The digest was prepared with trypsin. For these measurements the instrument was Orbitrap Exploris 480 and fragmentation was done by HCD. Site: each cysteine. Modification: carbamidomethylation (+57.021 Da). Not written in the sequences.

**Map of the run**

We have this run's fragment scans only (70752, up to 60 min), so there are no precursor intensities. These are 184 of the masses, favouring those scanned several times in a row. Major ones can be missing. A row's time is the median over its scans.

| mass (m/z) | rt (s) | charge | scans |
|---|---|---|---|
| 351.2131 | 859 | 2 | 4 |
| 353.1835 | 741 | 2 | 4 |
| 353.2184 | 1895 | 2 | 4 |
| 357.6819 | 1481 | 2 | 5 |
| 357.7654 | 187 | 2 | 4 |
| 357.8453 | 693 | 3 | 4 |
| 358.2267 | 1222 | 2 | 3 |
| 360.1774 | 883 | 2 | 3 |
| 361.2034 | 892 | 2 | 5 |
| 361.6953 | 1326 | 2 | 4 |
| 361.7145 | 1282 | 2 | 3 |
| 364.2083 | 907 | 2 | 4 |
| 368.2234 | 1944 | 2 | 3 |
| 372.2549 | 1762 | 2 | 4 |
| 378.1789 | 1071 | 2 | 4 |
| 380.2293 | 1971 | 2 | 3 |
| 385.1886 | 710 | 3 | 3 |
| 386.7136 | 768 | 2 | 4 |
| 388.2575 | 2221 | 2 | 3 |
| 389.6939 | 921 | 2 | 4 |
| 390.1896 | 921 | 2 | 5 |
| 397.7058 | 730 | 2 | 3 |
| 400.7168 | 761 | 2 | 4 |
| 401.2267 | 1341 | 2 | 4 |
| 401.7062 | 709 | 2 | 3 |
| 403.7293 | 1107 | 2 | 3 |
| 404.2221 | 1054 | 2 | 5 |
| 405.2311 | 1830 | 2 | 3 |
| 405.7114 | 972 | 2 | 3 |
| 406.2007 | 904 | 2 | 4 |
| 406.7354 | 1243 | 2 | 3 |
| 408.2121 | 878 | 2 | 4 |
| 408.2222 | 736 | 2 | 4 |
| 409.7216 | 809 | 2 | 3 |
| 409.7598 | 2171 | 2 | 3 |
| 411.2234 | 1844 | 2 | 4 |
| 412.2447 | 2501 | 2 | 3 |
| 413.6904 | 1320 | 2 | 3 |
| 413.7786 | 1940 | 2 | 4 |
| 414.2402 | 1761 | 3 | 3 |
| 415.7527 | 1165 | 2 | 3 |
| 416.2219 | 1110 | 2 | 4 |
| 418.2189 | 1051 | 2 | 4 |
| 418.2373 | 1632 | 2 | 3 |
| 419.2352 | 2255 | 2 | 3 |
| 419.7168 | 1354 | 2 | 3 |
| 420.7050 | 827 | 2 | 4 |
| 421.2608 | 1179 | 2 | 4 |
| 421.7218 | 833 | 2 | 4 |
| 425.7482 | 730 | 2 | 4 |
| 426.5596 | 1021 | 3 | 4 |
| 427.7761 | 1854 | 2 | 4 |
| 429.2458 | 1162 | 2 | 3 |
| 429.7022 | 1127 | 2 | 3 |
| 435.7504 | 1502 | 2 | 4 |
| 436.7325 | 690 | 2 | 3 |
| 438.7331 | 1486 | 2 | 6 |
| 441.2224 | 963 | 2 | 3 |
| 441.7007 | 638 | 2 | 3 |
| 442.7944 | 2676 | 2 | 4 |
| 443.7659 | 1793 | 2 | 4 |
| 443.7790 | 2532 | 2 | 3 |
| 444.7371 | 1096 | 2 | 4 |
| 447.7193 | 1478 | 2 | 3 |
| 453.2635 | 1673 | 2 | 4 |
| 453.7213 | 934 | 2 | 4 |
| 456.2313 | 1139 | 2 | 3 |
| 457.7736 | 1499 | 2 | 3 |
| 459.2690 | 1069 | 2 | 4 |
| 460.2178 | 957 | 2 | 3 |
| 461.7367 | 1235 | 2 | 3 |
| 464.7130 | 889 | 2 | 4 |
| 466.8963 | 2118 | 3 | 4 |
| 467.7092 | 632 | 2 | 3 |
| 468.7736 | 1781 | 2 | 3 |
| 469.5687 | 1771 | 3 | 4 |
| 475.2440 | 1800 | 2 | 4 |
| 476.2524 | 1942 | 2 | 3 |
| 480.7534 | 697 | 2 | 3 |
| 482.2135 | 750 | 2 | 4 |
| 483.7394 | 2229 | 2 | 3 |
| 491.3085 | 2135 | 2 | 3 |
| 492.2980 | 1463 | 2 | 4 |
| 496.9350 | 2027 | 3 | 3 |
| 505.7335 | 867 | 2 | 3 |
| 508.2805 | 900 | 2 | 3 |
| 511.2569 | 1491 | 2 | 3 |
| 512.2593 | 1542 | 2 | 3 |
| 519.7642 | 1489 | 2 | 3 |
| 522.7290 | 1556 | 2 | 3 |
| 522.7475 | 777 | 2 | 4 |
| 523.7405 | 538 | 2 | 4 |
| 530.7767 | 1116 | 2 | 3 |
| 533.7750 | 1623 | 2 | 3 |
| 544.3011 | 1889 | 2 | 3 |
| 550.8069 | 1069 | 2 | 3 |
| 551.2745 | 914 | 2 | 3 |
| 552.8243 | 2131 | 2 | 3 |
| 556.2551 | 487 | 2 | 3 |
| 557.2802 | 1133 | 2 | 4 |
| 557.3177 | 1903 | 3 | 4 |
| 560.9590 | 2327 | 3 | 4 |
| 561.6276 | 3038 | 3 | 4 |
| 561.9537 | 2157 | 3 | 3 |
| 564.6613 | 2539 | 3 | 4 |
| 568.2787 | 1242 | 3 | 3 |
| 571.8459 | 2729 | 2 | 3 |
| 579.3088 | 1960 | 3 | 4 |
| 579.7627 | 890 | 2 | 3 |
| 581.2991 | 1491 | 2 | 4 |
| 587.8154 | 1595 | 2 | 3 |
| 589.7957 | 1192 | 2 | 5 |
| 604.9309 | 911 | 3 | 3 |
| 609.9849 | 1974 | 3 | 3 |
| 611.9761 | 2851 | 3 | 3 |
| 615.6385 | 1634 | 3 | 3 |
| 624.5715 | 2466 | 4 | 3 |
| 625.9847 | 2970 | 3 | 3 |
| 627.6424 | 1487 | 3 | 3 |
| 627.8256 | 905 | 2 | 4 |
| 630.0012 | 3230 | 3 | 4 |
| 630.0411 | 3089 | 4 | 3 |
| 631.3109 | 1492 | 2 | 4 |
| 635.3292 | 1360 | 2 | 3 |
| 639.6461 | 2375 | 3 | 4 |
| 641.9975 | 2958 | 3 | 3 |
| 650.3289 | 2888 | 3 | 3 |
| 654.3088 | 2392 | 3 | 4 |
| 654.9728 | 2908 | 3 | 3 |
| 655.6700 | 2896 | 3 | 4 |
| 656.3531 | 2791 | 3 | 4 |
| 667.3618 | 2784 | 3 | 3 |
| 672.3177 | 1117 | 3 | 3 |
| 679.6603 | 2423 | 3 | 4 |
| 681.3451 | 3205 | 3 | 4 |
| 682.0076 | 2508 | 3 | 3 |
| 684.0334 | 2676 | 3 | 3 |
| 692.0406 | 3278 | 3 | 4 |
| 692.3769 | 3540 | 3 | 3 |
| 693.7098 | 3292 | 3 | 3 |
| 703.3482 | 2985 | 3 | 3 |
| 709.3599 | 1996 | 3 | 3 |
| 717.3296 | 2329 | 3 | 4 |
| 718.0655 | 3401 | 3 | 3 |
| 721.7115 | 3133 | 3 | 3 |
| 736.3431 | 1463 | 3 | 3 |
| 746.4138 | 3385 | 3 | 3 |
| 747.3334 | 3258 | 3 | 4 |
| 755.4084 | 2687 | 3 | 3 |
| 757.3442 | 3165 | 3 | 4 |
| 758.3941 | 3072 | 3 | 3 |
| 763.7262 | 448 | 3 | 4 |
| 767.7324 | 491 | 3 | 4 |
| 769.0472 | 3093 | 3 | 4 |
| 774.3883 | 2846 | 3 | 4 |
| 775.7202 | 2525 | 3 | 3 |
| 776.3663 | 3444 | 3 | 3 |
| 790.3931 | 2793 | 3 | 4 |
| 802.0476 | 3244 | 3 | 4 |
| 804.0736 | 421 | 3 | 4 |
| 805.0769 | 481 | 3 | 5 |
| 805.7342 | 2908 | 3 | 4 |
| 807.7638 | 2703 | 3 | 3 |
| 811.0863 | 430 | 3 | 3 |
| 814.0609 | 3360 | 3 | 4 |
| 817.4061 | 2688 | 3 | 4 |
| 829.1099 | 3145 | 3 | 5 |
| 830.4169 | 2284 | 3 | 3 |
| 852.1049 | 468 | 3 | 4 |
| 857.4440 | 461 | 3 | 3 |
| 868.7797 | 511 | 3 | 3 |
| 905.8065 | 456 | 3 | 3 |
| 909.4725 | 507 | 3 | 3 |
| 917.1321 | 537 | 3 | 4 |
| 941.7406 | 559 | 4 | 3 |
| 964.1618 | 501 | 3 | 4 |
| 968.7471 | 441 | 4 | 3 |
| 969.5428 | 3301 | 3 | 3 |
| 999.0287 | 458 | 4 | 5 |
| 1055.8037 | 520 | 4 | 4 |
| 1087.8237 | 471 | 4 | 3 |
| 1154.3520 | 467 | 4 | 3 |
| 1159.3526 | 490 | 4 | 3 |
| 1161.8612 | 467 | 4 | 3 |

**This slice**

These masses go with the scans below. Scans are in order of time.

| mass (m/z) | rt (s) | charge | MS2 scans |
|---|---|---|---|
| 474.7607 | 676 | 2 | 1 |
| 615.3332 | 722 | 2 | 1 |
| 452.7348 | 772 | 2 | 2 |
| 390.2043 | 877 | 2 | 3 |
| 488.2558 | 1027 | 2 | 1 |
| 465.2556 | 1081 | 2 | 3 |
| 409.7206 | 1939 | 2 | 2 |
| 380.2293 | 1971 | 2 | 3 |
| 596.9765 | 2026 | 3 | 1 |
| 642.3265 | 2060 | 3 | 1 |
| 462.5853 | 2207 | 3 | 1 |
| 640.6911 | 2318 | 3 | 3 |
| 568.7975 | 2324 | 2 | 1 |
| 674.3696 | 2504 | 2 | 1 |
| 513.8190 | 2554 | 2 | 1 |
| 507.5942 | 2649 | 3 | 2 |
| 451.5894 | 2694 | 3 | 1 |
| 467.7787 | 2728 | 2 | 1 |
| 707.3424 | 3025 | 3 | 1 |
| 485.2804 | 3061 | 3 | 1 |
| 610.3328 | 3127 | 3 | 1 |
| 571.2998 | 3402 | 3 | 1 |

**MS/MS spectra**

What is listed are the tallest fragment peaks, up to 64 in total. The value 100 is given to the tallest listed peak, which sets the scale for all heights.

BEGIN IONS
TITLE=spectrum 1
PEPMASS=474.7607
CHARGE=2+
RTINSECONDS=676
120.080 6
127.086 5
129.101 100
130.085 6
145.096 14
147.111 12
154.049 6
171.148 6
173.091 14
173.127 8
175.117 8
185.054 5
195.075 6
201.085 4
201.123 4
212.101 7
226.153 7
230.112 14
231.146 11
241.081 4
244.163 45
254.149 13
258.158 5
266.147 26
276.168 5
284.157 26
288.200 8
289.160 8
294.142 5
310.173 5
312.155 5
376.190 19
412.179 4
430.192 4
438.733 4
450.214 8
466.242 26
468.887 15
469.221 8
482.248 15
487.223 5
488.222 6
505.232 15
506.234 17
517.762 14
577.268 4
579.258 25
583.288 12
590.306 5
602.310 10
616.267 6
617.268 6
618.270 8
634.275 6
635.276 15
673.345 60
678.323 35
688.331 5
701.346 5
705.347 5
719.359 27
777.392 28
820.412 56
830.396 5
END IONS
Putative peptide: KFAETQPK (probable, 85%); alternatively something unlisted (unlikely, 15%)
Peak labels: y1 +K 147.111, y2 +P 244.163, y5 +ETQ 602.310, y6 +A 673.345, y7 +F 820.412, b2 +KF 276.168, b6 705.347, y1-H2O 129.101, y1-NH3 130.085, y2-H2O 226.153, b2-H2O 258.158, b4-NH3^2+ 230.112, p-NH3^2+ 466.242, internal-AETQ 430.192, imm F 120.080
Likely interfering peptide: ATVVESSEK, 2+, precursor 475.24. Ions: b2 173.091, y4 450.214, y5 579.258, y6 678.323, y7 777.392

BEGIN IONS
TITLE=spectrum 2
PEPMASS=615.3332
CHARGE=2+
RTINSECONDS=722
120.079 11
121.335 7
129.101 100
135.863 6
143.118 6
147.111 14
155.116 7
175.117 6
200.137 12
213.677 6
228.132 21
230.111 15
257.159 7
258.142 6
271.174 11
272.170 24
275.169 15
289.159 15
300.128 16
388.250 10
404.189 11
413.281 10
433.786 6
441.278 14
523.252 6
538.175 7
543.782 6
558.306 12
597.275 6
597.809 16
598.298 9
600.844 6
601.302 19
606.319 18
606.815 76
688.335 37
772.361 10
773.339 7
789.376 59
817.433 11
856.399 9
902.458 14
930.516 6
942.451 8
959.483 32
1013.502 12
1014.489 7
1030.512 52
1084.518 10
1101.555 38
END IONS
Putative peptide: KAAGLTSGSARPN (confident, 99%)
Peak labels: y2 +PN 230.111, y6 601.302, y7 +S 688.335, y8 +T 789.376, y9 +L 902.458, y10 +G 959.483, y11 +A 1030.512, y12 +A 1101.555, b2 +KA 200.137, b3 +A 271.174, b5 +GL 441.278, y8-NH3 772.361, y10-NH3 942.451, y11-NH3 1013.502, y12-NH3 1084.518, a5 413.281, p-H2O^2+ 606.319, p-NH3^2+ 606.815

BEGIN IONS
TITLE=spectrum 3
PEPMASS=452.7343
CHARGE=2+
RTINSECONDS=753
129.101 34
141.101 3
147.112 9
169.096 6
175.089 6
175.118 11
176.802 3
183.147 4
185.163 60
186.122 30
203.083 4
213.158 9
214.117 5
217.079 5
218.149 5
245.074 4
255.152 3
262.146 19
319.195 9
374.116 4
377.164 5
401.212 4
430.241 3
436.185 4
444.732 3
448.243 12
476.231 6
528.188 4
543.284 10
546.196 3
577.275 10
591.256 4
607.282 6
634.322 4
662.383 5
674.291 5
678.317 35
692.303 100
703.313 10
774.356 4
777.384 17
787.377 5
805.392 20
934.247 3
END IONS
Putative peptide: VIDEETAK (confident, 99%)
Peak labels: y1 +K 147.112, y2 +A 218.149, y3 +T 319.195, y4 +E 448.243, y5 +E 577.275, y6 +D 692.303, y7 +I 805.392, b2 +VI 213.158, y1-H2O 129.101, y6-H2O 674.291, y7-H2O 787.377, a2 185.163, internal-DE-CO 217.079, internal-DE 245.074, internal-DEE 374.116

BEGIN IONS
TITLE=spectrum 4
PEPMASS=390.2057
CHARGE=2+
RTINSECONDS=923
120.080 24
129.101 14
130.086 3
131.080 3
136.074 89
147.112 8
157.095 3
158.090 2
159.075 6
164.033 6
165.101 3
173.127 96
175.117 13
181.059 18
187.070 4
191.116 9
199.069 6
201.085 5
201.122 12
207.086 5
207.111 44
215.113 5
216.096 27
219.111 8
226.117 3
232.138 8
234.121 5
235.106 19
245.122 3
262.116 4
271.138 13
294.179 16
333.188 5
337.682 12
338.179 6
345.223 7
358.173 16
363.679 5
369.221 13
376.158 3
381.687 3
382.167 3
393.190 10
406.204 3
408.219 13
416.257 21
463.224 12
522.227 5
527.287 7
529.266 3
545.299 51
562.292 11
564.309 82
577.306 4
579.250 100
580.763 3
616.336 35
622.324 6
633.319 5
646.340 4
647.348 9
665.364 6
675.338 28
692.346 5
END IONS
Putative peptide: YAEAIGR (confident, 99%)
Peak labels: y1 +R 175.117, y2 +G 232.138, y3 +I 345.223, y4 +A 416.257, y5 +E 545.299, y6 +A 616.336, b2 +YA 235.106, y1-NH3 158.090, y2-NH3 215.113, y5-H2O 527.287, a2 207.111, p-NH3^2+ 381.687, imm Y 136.074

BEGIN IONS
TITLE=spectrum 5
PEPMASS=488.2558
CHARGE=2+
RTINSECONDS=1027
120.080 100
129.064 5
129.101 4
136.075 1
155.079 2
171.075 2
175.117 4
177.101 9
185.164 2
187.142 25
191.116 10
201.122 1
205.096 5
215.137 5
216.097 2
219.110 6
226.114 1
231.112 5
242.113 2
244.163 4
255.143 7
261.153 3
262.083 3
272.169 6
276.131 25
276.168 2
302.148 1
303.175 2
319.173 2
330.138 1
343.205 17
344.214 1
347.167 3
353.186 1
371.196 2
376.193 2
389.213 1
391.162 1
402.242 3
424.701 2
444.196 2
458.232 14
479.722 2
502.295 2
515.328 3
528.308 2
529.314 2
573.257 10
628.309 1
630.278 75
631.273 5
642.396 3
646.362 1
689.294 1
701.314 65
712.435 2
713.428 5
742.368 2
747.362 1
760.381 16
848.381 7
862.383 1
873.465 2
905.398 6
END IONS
Putative peptide: TNNMIVQR (probable, 90%)
Peak labels: y1 +R 175.117, y2 +Q 303.175, y3 +V 402.242, y4 +I 515.328, y5 +M 646.362, b2 +TN 216.097, b3 +N 330.138

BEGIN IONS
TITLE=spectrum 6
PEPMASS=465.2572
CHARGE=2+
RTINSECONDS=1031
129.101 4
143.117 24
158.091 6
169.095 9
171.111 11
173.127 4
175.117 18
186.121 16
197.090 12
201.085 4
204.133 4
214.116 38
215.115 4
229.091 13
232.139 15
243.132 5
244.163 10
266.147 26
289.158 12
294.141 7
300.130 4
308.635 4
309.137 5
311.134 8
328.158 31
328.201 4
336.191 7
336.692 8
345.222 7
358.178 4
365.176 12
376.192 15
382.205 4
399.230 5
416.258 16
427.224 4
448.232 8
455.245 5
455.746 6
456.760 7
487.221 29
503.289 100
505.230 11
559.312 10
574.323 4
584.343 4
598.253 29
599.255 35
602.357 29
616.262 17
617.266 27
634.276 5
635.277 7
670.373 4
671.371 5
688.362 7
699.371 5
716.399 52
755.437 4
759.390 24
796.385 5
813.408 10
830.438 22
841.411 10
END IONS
Putative peptide: VNNVSALGR (probable, 90%)
Peak labels: y1 +R 175.117, y2 +G 232.139, y3 +L 345.222, y4 +A 416.258, y5 +S 503.289, y6 +V 602.357, y7 +N 716.399, y8 +N 830.438, b2 +VN 214.116, b3 +N 328.158, b4 +V 427.224, y1-NH3 158.091, y4-NH3 399.230, y6-H2O 584.343, y7-NH3 699.371, y8-NH3 813.408, b2-NH3 197.090, b3-NH3 311.134, a2 186.121, internal-LG-CO 143.117, internal-LG 171.111, internal-NN 229.091

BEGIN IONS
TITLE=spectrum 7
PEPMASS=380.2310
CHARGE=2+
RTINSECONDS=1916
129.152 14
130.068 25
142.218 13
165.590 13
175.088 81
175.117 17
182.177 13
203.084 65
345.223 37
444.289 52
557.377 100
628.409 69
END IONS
Putative peptide: MALVGLR (confident, 99%)
Peak labels: y1 +R 175.117, y3 +GL 345.223, y4 +V 444.289, y5 +L 557.377, y6 +A 628.409, b2 +MA 203.084, a2 175.088

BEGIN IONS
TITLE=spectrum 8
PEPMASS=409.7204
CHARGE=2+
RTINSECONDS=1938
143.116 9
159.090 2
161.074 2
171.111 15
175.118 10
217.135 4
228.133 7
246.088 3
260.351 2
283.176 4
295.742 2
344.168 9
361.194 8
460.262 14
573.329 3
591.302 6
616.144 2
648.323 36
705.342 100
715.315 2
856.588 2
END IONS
Putative peptide: LGGMVWR (confident, 99%)
Peak labels: y1 +R 175.118, y2 +W 361.194, y3 +V 460.262, y4 +M 591.302, y5 +G 648.323, y6 +G 705.342, b2 +LG 171.111, b3 +G 228.133, y2-NH3 344.168, a2 143.116, internal-GGM 246.088, imm W 159.090

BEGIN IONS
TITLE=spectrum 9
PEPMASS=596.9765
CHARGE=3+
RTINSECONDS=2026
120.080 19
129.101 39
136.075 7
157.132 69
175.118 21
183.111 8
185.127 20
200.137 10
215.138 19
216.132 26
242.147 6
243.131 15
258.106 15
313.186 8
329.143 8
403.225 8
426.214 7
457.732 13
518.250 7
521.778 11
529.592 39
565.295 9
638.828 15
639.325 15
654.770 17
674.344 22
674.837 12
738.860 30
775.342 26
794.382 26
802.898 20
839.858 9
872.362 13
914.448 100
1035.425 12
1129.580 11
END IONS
Putative peptide: AIQEAFSKPGELDIDR (confident, 99%)
Peak labels: y1 +R 175.118, y3 +ID 403.225, y4 +D 518.250, y8 914.448, y8^2+ 457.732, y9^2+ +K 521.778, y10 +S 1129.580, y10^2+ 565.295, y11^2+ +F 638.828, y12^2+ +A 674.344, y13^2+ +E 738.860, y14^2+ +Q 802.898, b2 +AI 185.127, b3 +Q 313.186, y14-NH3^2+ 794.382, a2 157.132, internal-EL-CO 215.138, internal-SK 216.132, internal-IQ 242.147, internal-EL 243.131, internal-QE 258.106, internal-QEA 329.143, imm F 120.080, y11^2+ isotope 639.325

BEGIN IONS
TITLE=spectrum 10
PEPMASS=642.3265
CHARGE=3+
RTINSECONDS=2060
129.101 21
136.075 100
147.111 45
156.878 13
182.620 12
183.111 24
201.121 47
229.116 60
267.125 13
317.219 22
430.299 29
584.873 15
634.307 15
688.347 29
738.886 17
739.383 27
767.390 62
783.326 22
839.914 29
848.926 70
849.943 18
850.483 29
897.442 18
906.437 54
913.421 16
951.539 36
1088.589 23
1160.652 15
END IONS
Putative peptide: IDYGTSEAHTTYGVIGIK (confident, 99%)
Peak labels: y1 +K 147.111, y3 +GI 317.219, y4 +I 430.299, y8 850.483, y9 +T 951.539, y10 +H 1088.589, y13^2+ +SEA 688.347, y14^2+ +T 738.886, y15^2+ +G 767.390, y16^2+ +Y 848.926, y17^2+ +D 906.437, b2 +ID 229.116, y1-H2O 129.101, y16-H2O^2+ 839.914, y17-H2O^2+ 897.442, a2 201.121, imm Y 136.075, y14^2+ isotope 739.383

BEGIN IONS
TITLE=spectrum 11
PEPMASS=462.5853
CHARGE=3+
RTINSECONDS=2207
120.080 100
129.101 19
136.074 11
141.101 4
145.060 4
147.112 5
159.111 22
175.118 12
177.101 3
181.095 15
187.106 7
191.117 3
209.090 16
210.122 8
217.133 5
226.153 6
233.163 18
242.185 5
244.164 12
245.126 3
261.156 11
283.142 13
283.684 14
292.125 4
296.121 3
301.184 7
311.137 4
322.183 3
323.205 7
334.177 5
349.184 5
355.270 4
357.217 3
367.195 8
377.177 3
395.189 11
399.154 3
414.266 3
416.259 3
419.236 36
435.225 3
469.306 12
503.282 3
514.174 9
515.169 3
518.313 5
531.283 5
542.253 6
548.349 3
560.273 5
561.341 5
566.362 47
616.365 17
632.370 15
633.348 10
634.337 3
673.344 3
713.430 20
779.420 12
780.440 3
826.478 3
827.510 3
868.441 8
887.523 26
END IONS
Putative peptide: LKIPDGEDVPFR (confident, 99%)
Peak labels: y1 +R 175.118, y2 +F 322.183, y3 +P 419.236, y3^2+ 210.122, y4 +V 518.313, y5 +D 633.348, b2 +LK 242.185, b3 +I 355.270, b8 868.441, internal-PDGED 514.174, imm F 120.080

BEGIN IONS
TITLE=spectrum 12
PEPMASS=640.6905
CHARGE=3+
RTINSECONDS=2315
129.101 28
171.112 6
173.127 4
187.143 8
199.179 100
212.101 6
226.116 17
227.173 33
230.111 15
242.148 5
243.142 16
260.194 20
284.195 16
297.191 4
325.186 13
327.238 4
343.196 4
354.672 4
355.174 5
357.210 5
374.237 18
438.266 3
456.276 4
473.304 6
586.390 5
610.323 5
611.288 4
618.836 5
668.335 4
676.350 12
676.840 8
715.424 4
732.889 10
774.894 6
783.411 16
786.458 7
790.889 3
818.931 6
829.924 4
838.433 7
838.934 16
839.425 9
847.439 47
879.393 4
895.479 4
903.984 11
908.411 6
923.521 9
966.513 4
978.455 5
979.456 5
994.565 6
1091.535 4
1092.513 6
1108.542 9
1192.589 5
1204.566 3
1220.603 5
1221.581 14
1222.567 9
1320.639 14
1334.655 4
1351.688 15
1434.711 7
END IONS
Putative peptide: ILGATIDQNAHAELVNKL (confident, 99%)
Peak labels: y2 +KL 260.194, y3 +N 374.237, y4 +V 473.304, y5 +L 586.390, y6 +E 715.424, y7 +A 786.458, y8 +H 923.521, y9 +A 994.565, y11^2+ +QN 618.836, y12 +D 1351.688, y12^2+ 676.350, y13^2+ +I 732.889, y14^2+ +T 783.411, y15^2+ +A 818.931, y16^2+ +G 847.439, y17^2+ +L 903.984, b2 +IL 227.173, b3 +G 284.195, b5 +AT 456.276, b13 1334.655, y3-NH3 357.210, y11-NH3^2+ 610.323, y14-NH3^2+ 774.894, y16-H2O^2+ 838.433, y16-NH3^2+ 838.934, y17-NH3^2+ 895.479, b5-H2O 438.266, a2 199.179, internal-LG 171.112, internal-GAT-H2O 212.101, internal-GAT 230.111, internal-LGA 242.148, internal-NK 243.142, internal-LGAT 343.196

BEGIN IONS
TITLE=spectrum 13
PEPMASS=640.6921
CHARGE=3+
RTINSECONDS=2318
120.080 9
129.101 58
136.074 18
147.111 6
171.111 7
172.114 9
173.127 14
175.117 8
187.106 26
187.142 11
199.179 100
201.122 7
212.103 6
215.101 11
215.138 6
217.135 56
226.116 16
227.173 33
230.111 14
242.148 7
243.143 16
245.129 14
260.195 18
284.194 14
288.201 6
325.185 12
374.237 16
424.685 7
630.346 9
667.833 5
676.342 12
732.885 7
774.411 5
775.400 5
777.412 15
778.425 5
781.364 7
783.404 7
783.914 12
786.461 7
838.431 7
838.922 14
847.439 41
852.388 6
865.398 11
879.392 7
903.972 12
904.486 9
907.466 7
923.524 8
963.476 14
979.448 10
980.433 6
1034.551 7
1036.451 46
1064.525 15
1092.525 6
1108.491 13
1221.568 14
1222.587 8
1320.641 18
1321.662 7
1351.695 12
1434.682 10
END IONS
Same precursor as scan 12 and at about the same time. Shared peaks include that scan's y7, y8, y12, y12^2+, y13^2+, y14^2+, y16^2+ and y17^2+.
Putative peptide: ILGATIDQNAHAELVNKL (confident, 99%)
Peak labels: y2 +KL 260.195, y3 +N 374.237, y7 786.461, y8 +H 923.524, y12 1351.695, y12^2+ 676.342, y13^2+ +I 732.885, y14^2+ +T 783.404, y16^2+ +GA 847.439, y17^2+ +L 903.972, b2 +IL 227.173, b3 +G 284.194, b13^2+ 667.833, y14-H2O^2+ 774.411, y16-H2O^2+ 838.431, y16-NH3^2+ 838.922, a2 199.179, internal-GAT-H2O 212.103, internal-GAT 230.111, internal-LGA 242.148

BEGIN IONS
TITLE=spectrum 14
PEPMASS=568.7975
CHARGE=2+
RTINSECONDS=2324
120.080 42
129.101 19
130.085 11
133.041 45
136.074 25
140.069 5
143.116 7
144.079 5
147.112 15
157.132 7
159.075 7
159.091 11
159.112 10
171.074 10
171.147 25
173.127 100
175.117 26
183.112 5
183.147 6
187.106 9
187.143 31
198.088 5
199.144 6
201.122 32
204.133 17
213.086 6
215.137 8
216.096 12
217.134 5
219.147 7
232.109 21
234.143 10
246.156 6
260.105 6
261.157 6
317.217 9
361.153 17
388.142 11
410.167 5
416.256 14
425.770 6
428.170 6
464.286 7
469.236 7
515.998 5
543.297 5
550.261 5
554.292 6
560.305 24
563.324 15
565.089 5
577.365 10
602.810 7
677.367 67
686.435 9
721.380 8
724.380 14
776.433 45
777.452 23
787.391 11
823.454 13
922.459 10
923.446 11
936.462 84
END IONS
Putative peptide: SICVNFGLAR (confident, 99%)
Peak labels: y1 +R 175.117, y2 +A 246.156, y4 +GL 416.256, y5 +F 563.324, y6 +N 677.367, y7 +V 776.433, y8 +C 936.462, b2 +SI 201.122, b3 +C 361.153, b2-H2O 183.112, a2 173.127, internal-CV-CO 232.109, internal-CV 260.105, imm F 120.080, imm C(cam) 133.041

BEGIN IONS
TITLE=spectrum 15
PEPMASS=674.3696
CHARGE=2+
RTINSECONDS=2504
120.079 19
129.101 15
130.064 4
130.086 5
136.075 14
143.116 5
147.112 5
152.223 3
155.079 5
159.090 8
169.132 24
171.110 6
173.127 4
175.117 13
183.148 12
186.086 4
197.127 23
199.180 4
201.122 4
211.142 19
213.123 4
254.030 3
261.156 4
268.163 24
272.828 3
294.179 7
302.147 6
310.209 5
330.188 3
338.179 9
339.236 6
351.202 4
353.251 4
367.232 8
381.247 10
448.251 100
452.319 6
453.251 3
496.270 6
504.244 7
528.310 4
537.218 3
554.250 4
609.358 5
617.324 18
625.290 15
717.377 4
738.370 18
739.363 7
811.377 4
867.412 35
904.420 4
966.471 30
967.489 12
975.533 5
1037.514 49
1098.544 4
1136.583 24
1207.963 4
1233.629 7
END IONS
Putative peptide: IPVAVEIASEYR selected as M+1 (confident, 99%)
Peak labels: y1 +R 175.117, y2 +Y 338.179, y4 +SE 554.250, y5 +A 625.290, y6 +I 738.370, y7 +E 867.412, y8 +V 966.471, y9 +A 1037.514, y10 +V 1136.583, y11 +P 1233.629, y11^2+ 617.324, b2 +IP 211.142, b3 +V 310.209, b4 +A 381.247, b6 +VE 609.358, y4-NH3 537.218, a2 183.148, a4 353.251, internal-VA-CO 143.116, internal-PV-CO 169.132, internal-VA 171.110, internal-PV 197.127, internal-PVA 268.163, internal-PVAV 367.232, internal-PVAVE 496.270, imm Y 136.075

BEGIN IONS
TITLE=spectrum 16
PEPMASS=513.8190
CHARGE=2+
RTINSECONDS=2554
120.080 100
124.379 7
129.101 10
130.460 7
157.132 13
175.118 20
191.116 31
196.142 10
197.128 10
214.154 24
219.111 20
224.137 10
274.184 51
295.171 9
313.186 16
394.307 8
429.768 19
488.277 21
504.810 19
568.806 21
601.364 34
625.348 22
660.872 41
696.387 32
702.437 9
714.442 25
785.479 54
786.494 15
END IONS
Putative peptide: QLALLVDVR (confident, 99%)
Peak labels: y1 +R 175.118, y2 +V 274.184, y4 +VD 488.277, y5 +L 601.364, y6 +L 714.442, y7 +A 785.479, b3 +QLA 313.186, b2-H2O 224.137, b3-H2O 295.171, a2 214.154, p-H2O^2+ 504.810

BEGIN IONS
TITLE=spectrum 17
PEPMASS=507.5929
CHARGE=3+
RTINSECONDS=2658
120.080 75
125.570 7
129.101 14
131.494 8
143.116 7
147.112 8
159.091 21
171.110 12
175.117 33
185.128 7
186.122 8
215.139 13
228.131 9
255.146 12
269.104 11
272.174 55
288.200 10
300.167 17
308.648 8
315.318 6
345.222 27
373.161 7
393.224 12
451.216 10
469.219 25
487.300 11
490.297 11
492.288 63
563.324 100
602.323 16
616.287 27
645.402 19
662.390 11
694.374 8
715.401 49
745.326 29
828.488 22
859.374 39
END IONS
Putative peptide: HMTVFENVAFGLR (confident, 99%)
Peak labels: y1 +R 175.117, y2 +L 288.200, y3 +G 345.222, y4 +F 492.288, y5 +A 563.324, y6 +V 662.390, b2 +HM 269.104, b4 +TV 469.219, b5 +F 616.287, b5^2+ 308.648, b6 +E 745.326, b7 +N 859.374, internal-VA-CO 143.116, internal-VA 171.110, imm F 120.080

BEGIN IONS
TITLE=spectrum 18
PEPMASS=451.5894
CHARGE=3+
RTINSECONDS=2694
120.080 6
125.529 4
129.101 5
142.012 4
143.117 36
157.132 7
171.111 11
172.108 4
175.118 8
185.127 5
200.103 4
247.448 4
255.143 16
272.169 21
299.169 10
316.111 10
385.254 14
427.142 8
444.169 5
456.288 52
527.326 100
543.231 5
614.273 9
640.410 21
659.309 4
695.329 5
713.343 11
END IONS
Putative peptide: GLQAEDVIAALPR (confident, 99%)
Peak labels: y1 +R 175.118, y2 +P 272.169, y3 +L 385.254, y4 +A 456.288, y5 +A 527.326, y6 +I 640.410, b2 +GL 171.111, b3 +Q 299.169, b6 +AED 614.273, b7 +V 713.343, y2-NH3 255.143, b7-H2O 695.329, a2 143.117, internal-IA-CO 157.132, internal-QA-CO 172.108, internal-IA 185.127, internal-QA 200.103, internal-AED 316.111, internal-QAED 444.169

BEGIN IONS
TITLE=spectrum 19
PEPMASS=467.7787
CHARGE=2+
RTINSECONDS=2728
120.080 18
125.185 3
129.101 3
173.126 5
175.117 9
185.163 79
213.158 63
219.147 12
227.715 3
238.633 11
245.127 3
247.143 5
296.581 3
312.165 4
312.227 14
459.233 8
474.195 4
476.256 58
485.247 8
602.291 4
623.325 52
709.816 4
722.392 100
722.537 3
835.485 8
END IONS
Putative peptide: VIVFPFGR (possible, 60%); alternatively VLVFPFGR (possible, 40%)
Mass alone cannot separate the I and L versions.
Peak labels under the best match: y1 +R 175.117, y4 +PFG 476.256, y4^2+ 238.633, y5 +F 623.325, y5^2+ 312.165, y6 +V 722.392, y7 +I 835.485, b2 +VI 213.158, b3 +V 312.227, y4-NH3 459.233, a2 185.163, internal-VF-CO 219.147, internal-FP 245.127, internal-VF 247.143, imm F 120.080

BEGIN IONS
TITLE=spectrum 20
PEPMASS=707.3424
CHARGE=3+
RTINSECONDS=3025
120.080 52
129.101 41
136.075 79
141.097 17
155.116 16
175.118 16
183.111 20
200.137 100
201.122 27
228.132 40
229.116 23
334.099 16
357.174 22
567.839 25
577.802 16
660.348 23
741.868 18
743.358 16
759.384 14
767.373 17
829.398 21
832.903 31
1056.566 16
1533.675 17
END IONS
Putative peptide: no reliable match

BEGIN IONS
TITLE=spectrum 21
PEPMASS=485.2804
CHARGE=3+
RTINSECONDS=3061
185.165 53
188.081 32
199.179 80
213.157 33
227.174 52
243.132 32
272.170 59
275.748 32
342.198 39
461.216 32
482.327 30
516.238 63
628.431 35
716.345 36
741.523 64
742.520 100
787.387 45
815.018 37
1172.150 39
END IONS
Putative peptide: VLELVLASLDEPR (confident, 99%)
Peak labels: y2 +PR 272.170, y4 +DE 516.238, y6 +SL 716.345, y7 +A 787.387, b2 +VL 213.157, b3 +E 342.198, a2 185.165

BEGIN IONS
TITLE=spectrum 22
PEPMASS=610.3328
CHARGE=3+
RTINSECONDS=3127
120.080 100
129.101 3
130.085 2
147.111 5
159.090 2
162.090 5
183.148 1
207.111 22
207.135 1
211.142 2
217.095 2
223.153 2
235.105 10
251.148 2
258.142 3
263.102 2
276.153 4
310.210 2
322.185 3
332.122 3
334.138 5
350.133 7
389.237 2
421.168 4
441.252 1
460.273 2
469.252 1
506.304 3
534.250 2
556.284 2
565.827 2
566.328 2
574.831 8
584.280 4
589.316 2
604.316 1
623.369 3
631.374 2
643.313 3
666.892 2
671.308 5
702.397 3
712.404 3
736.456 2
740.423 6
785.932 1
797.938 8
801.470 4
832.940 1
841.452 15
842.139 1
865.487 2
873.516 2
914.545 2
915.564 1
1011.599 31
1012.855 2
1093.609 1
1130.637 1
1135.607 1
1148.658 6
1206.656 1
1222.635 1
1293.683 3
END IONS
Putative peptide: FSDFALHPLVLEALEK (confident, 99%)
Peak labels: y1 +K 147.111, y2 +E 276.153, y3 +L 389.237, y4 +A 460.273, y5 +E 589.316, y6 +L 702.397, y7 +V 801.470, y8 +L 914.545, y9 +P 1011.599, y9^2+ 506.304, y10 +H 1148.658, y10^2+ 574.831, y11^2+ +L 631.374, y12^2+ +A 666.892, y13^2+ +F 740.423, y14^2+ +D 797.938, y15^2+ +S 841.452, b2 +FS 235.105, b3 +D 350.133, y1-H2O 129.101, y1-NH3 130.085, y2-H2O 258.142, y10-H2O 1130.637, y10-H2O^2+ 565.827, b2-H2O 217.095, b3-H2O 332.122, b15-H2O^2+ 832.940, a2 207.111, p-H2O^3+ 604.316, internal-PL-CO 183.148, internal-PL 211.142, internal-LH-CO 223.153, internal-LH 251.148, internal-DF 263.102, internal-PLV 310.210, internal-ALH 322.185, internal-DFA 334.138, internal-SDFA 421.168, internal-FALH 469.252, internal-PLVLEA 623.369, imm F 120.080, y10-H2O^2+ isotope 566.328

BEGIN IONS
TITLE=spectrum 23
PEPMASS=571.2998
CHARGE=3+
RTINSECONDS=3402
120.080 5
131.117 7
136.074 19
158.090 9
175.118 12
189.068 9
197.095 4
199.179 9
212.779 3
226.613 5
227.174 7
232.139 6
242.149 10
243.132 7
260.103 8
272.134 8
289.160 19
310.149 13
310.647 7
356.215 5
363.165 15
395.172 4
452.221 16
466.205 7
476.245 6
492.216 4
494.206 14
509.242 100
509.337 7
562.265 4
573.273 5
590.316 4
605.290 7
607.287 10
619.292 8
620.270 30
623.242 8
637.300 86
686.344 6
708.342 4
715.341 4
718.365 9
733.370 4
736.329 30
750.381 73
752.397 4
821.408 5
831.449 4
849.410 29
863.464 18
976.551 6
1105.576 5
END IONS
Putative peptide: MGAYAIELLLQGYGGR (confident, 99%)
Peak labels: y1 +R 175.118, y2 +G 232.139, y3 +G 289.160, y4 +Y 452.221, y4^2+ 226.613, y5 +G 509.242, y6 +Q 637.300, y7 +L 750.381, y8 +L 863.464, y9 +L 976.551, y10 +E 1105.576, b2 +MG 189.068, b3 +A 260.103, b5 +YA 494.206, b6 +I 607.287, b7 +E 736.329, b8 +L 849.410, y1-NH3 158.090, y3-NH3 272.134, y5-NH3 492.216, y6-NH3 620.270, a5 466.205, internal-LL-CO 199.179, internal-LL 227.174, internal-LQ 242.149, internal-IE 243.132, internal-IEL 356.215, internal-GAYA 363.165, imm Y 136.074

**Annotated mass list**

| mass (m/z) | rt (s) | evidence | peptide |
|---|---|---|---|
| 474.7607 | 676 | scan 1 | KFAETQPK |
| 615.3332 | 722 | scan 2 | KAAGLTSGSARPN |
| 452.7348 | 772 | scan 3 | VIDEETAK |
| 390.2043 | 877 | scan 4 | YAEAIGR |
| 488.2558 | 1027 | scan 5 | TNNMIVQR |
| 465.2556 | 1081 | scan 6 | VNNVSALGR |
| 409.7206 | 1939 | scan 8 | LGGMVWR |
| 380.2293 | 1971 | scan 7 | MALVGLR |
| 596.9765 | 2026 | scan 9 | AIQEAFSKPGELDIDR |
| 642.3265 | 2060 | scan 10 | IDYGTSEAHTTYGVIGIK |
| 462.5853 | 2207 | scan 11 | LKIPDGEDVPFR |
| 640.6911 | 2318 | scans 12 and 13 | ILGATIDQNAHAELVNKL |
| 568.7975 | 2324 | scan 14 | SICVNFGLAR |
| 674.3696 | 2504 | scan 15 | IPVAVEIASEYR selected as M+1 |
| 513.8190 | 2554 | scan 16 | QLALLVDVR |
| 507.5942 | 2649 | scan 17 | HMTVFENVAFGLR |
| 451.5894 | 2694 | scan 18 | GLQAEDVIAALPR |
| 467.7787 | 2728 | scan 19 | VIVFPFGR (I or L uncertain) |
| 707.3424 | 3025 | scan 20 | no label |
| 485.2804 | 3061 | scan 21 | VLELVLASLDEPR |
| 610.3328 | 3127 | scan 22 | FSDFALHPLVLEALEK |
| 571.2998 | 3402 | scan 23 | MGAYAIELLLQGYGGR |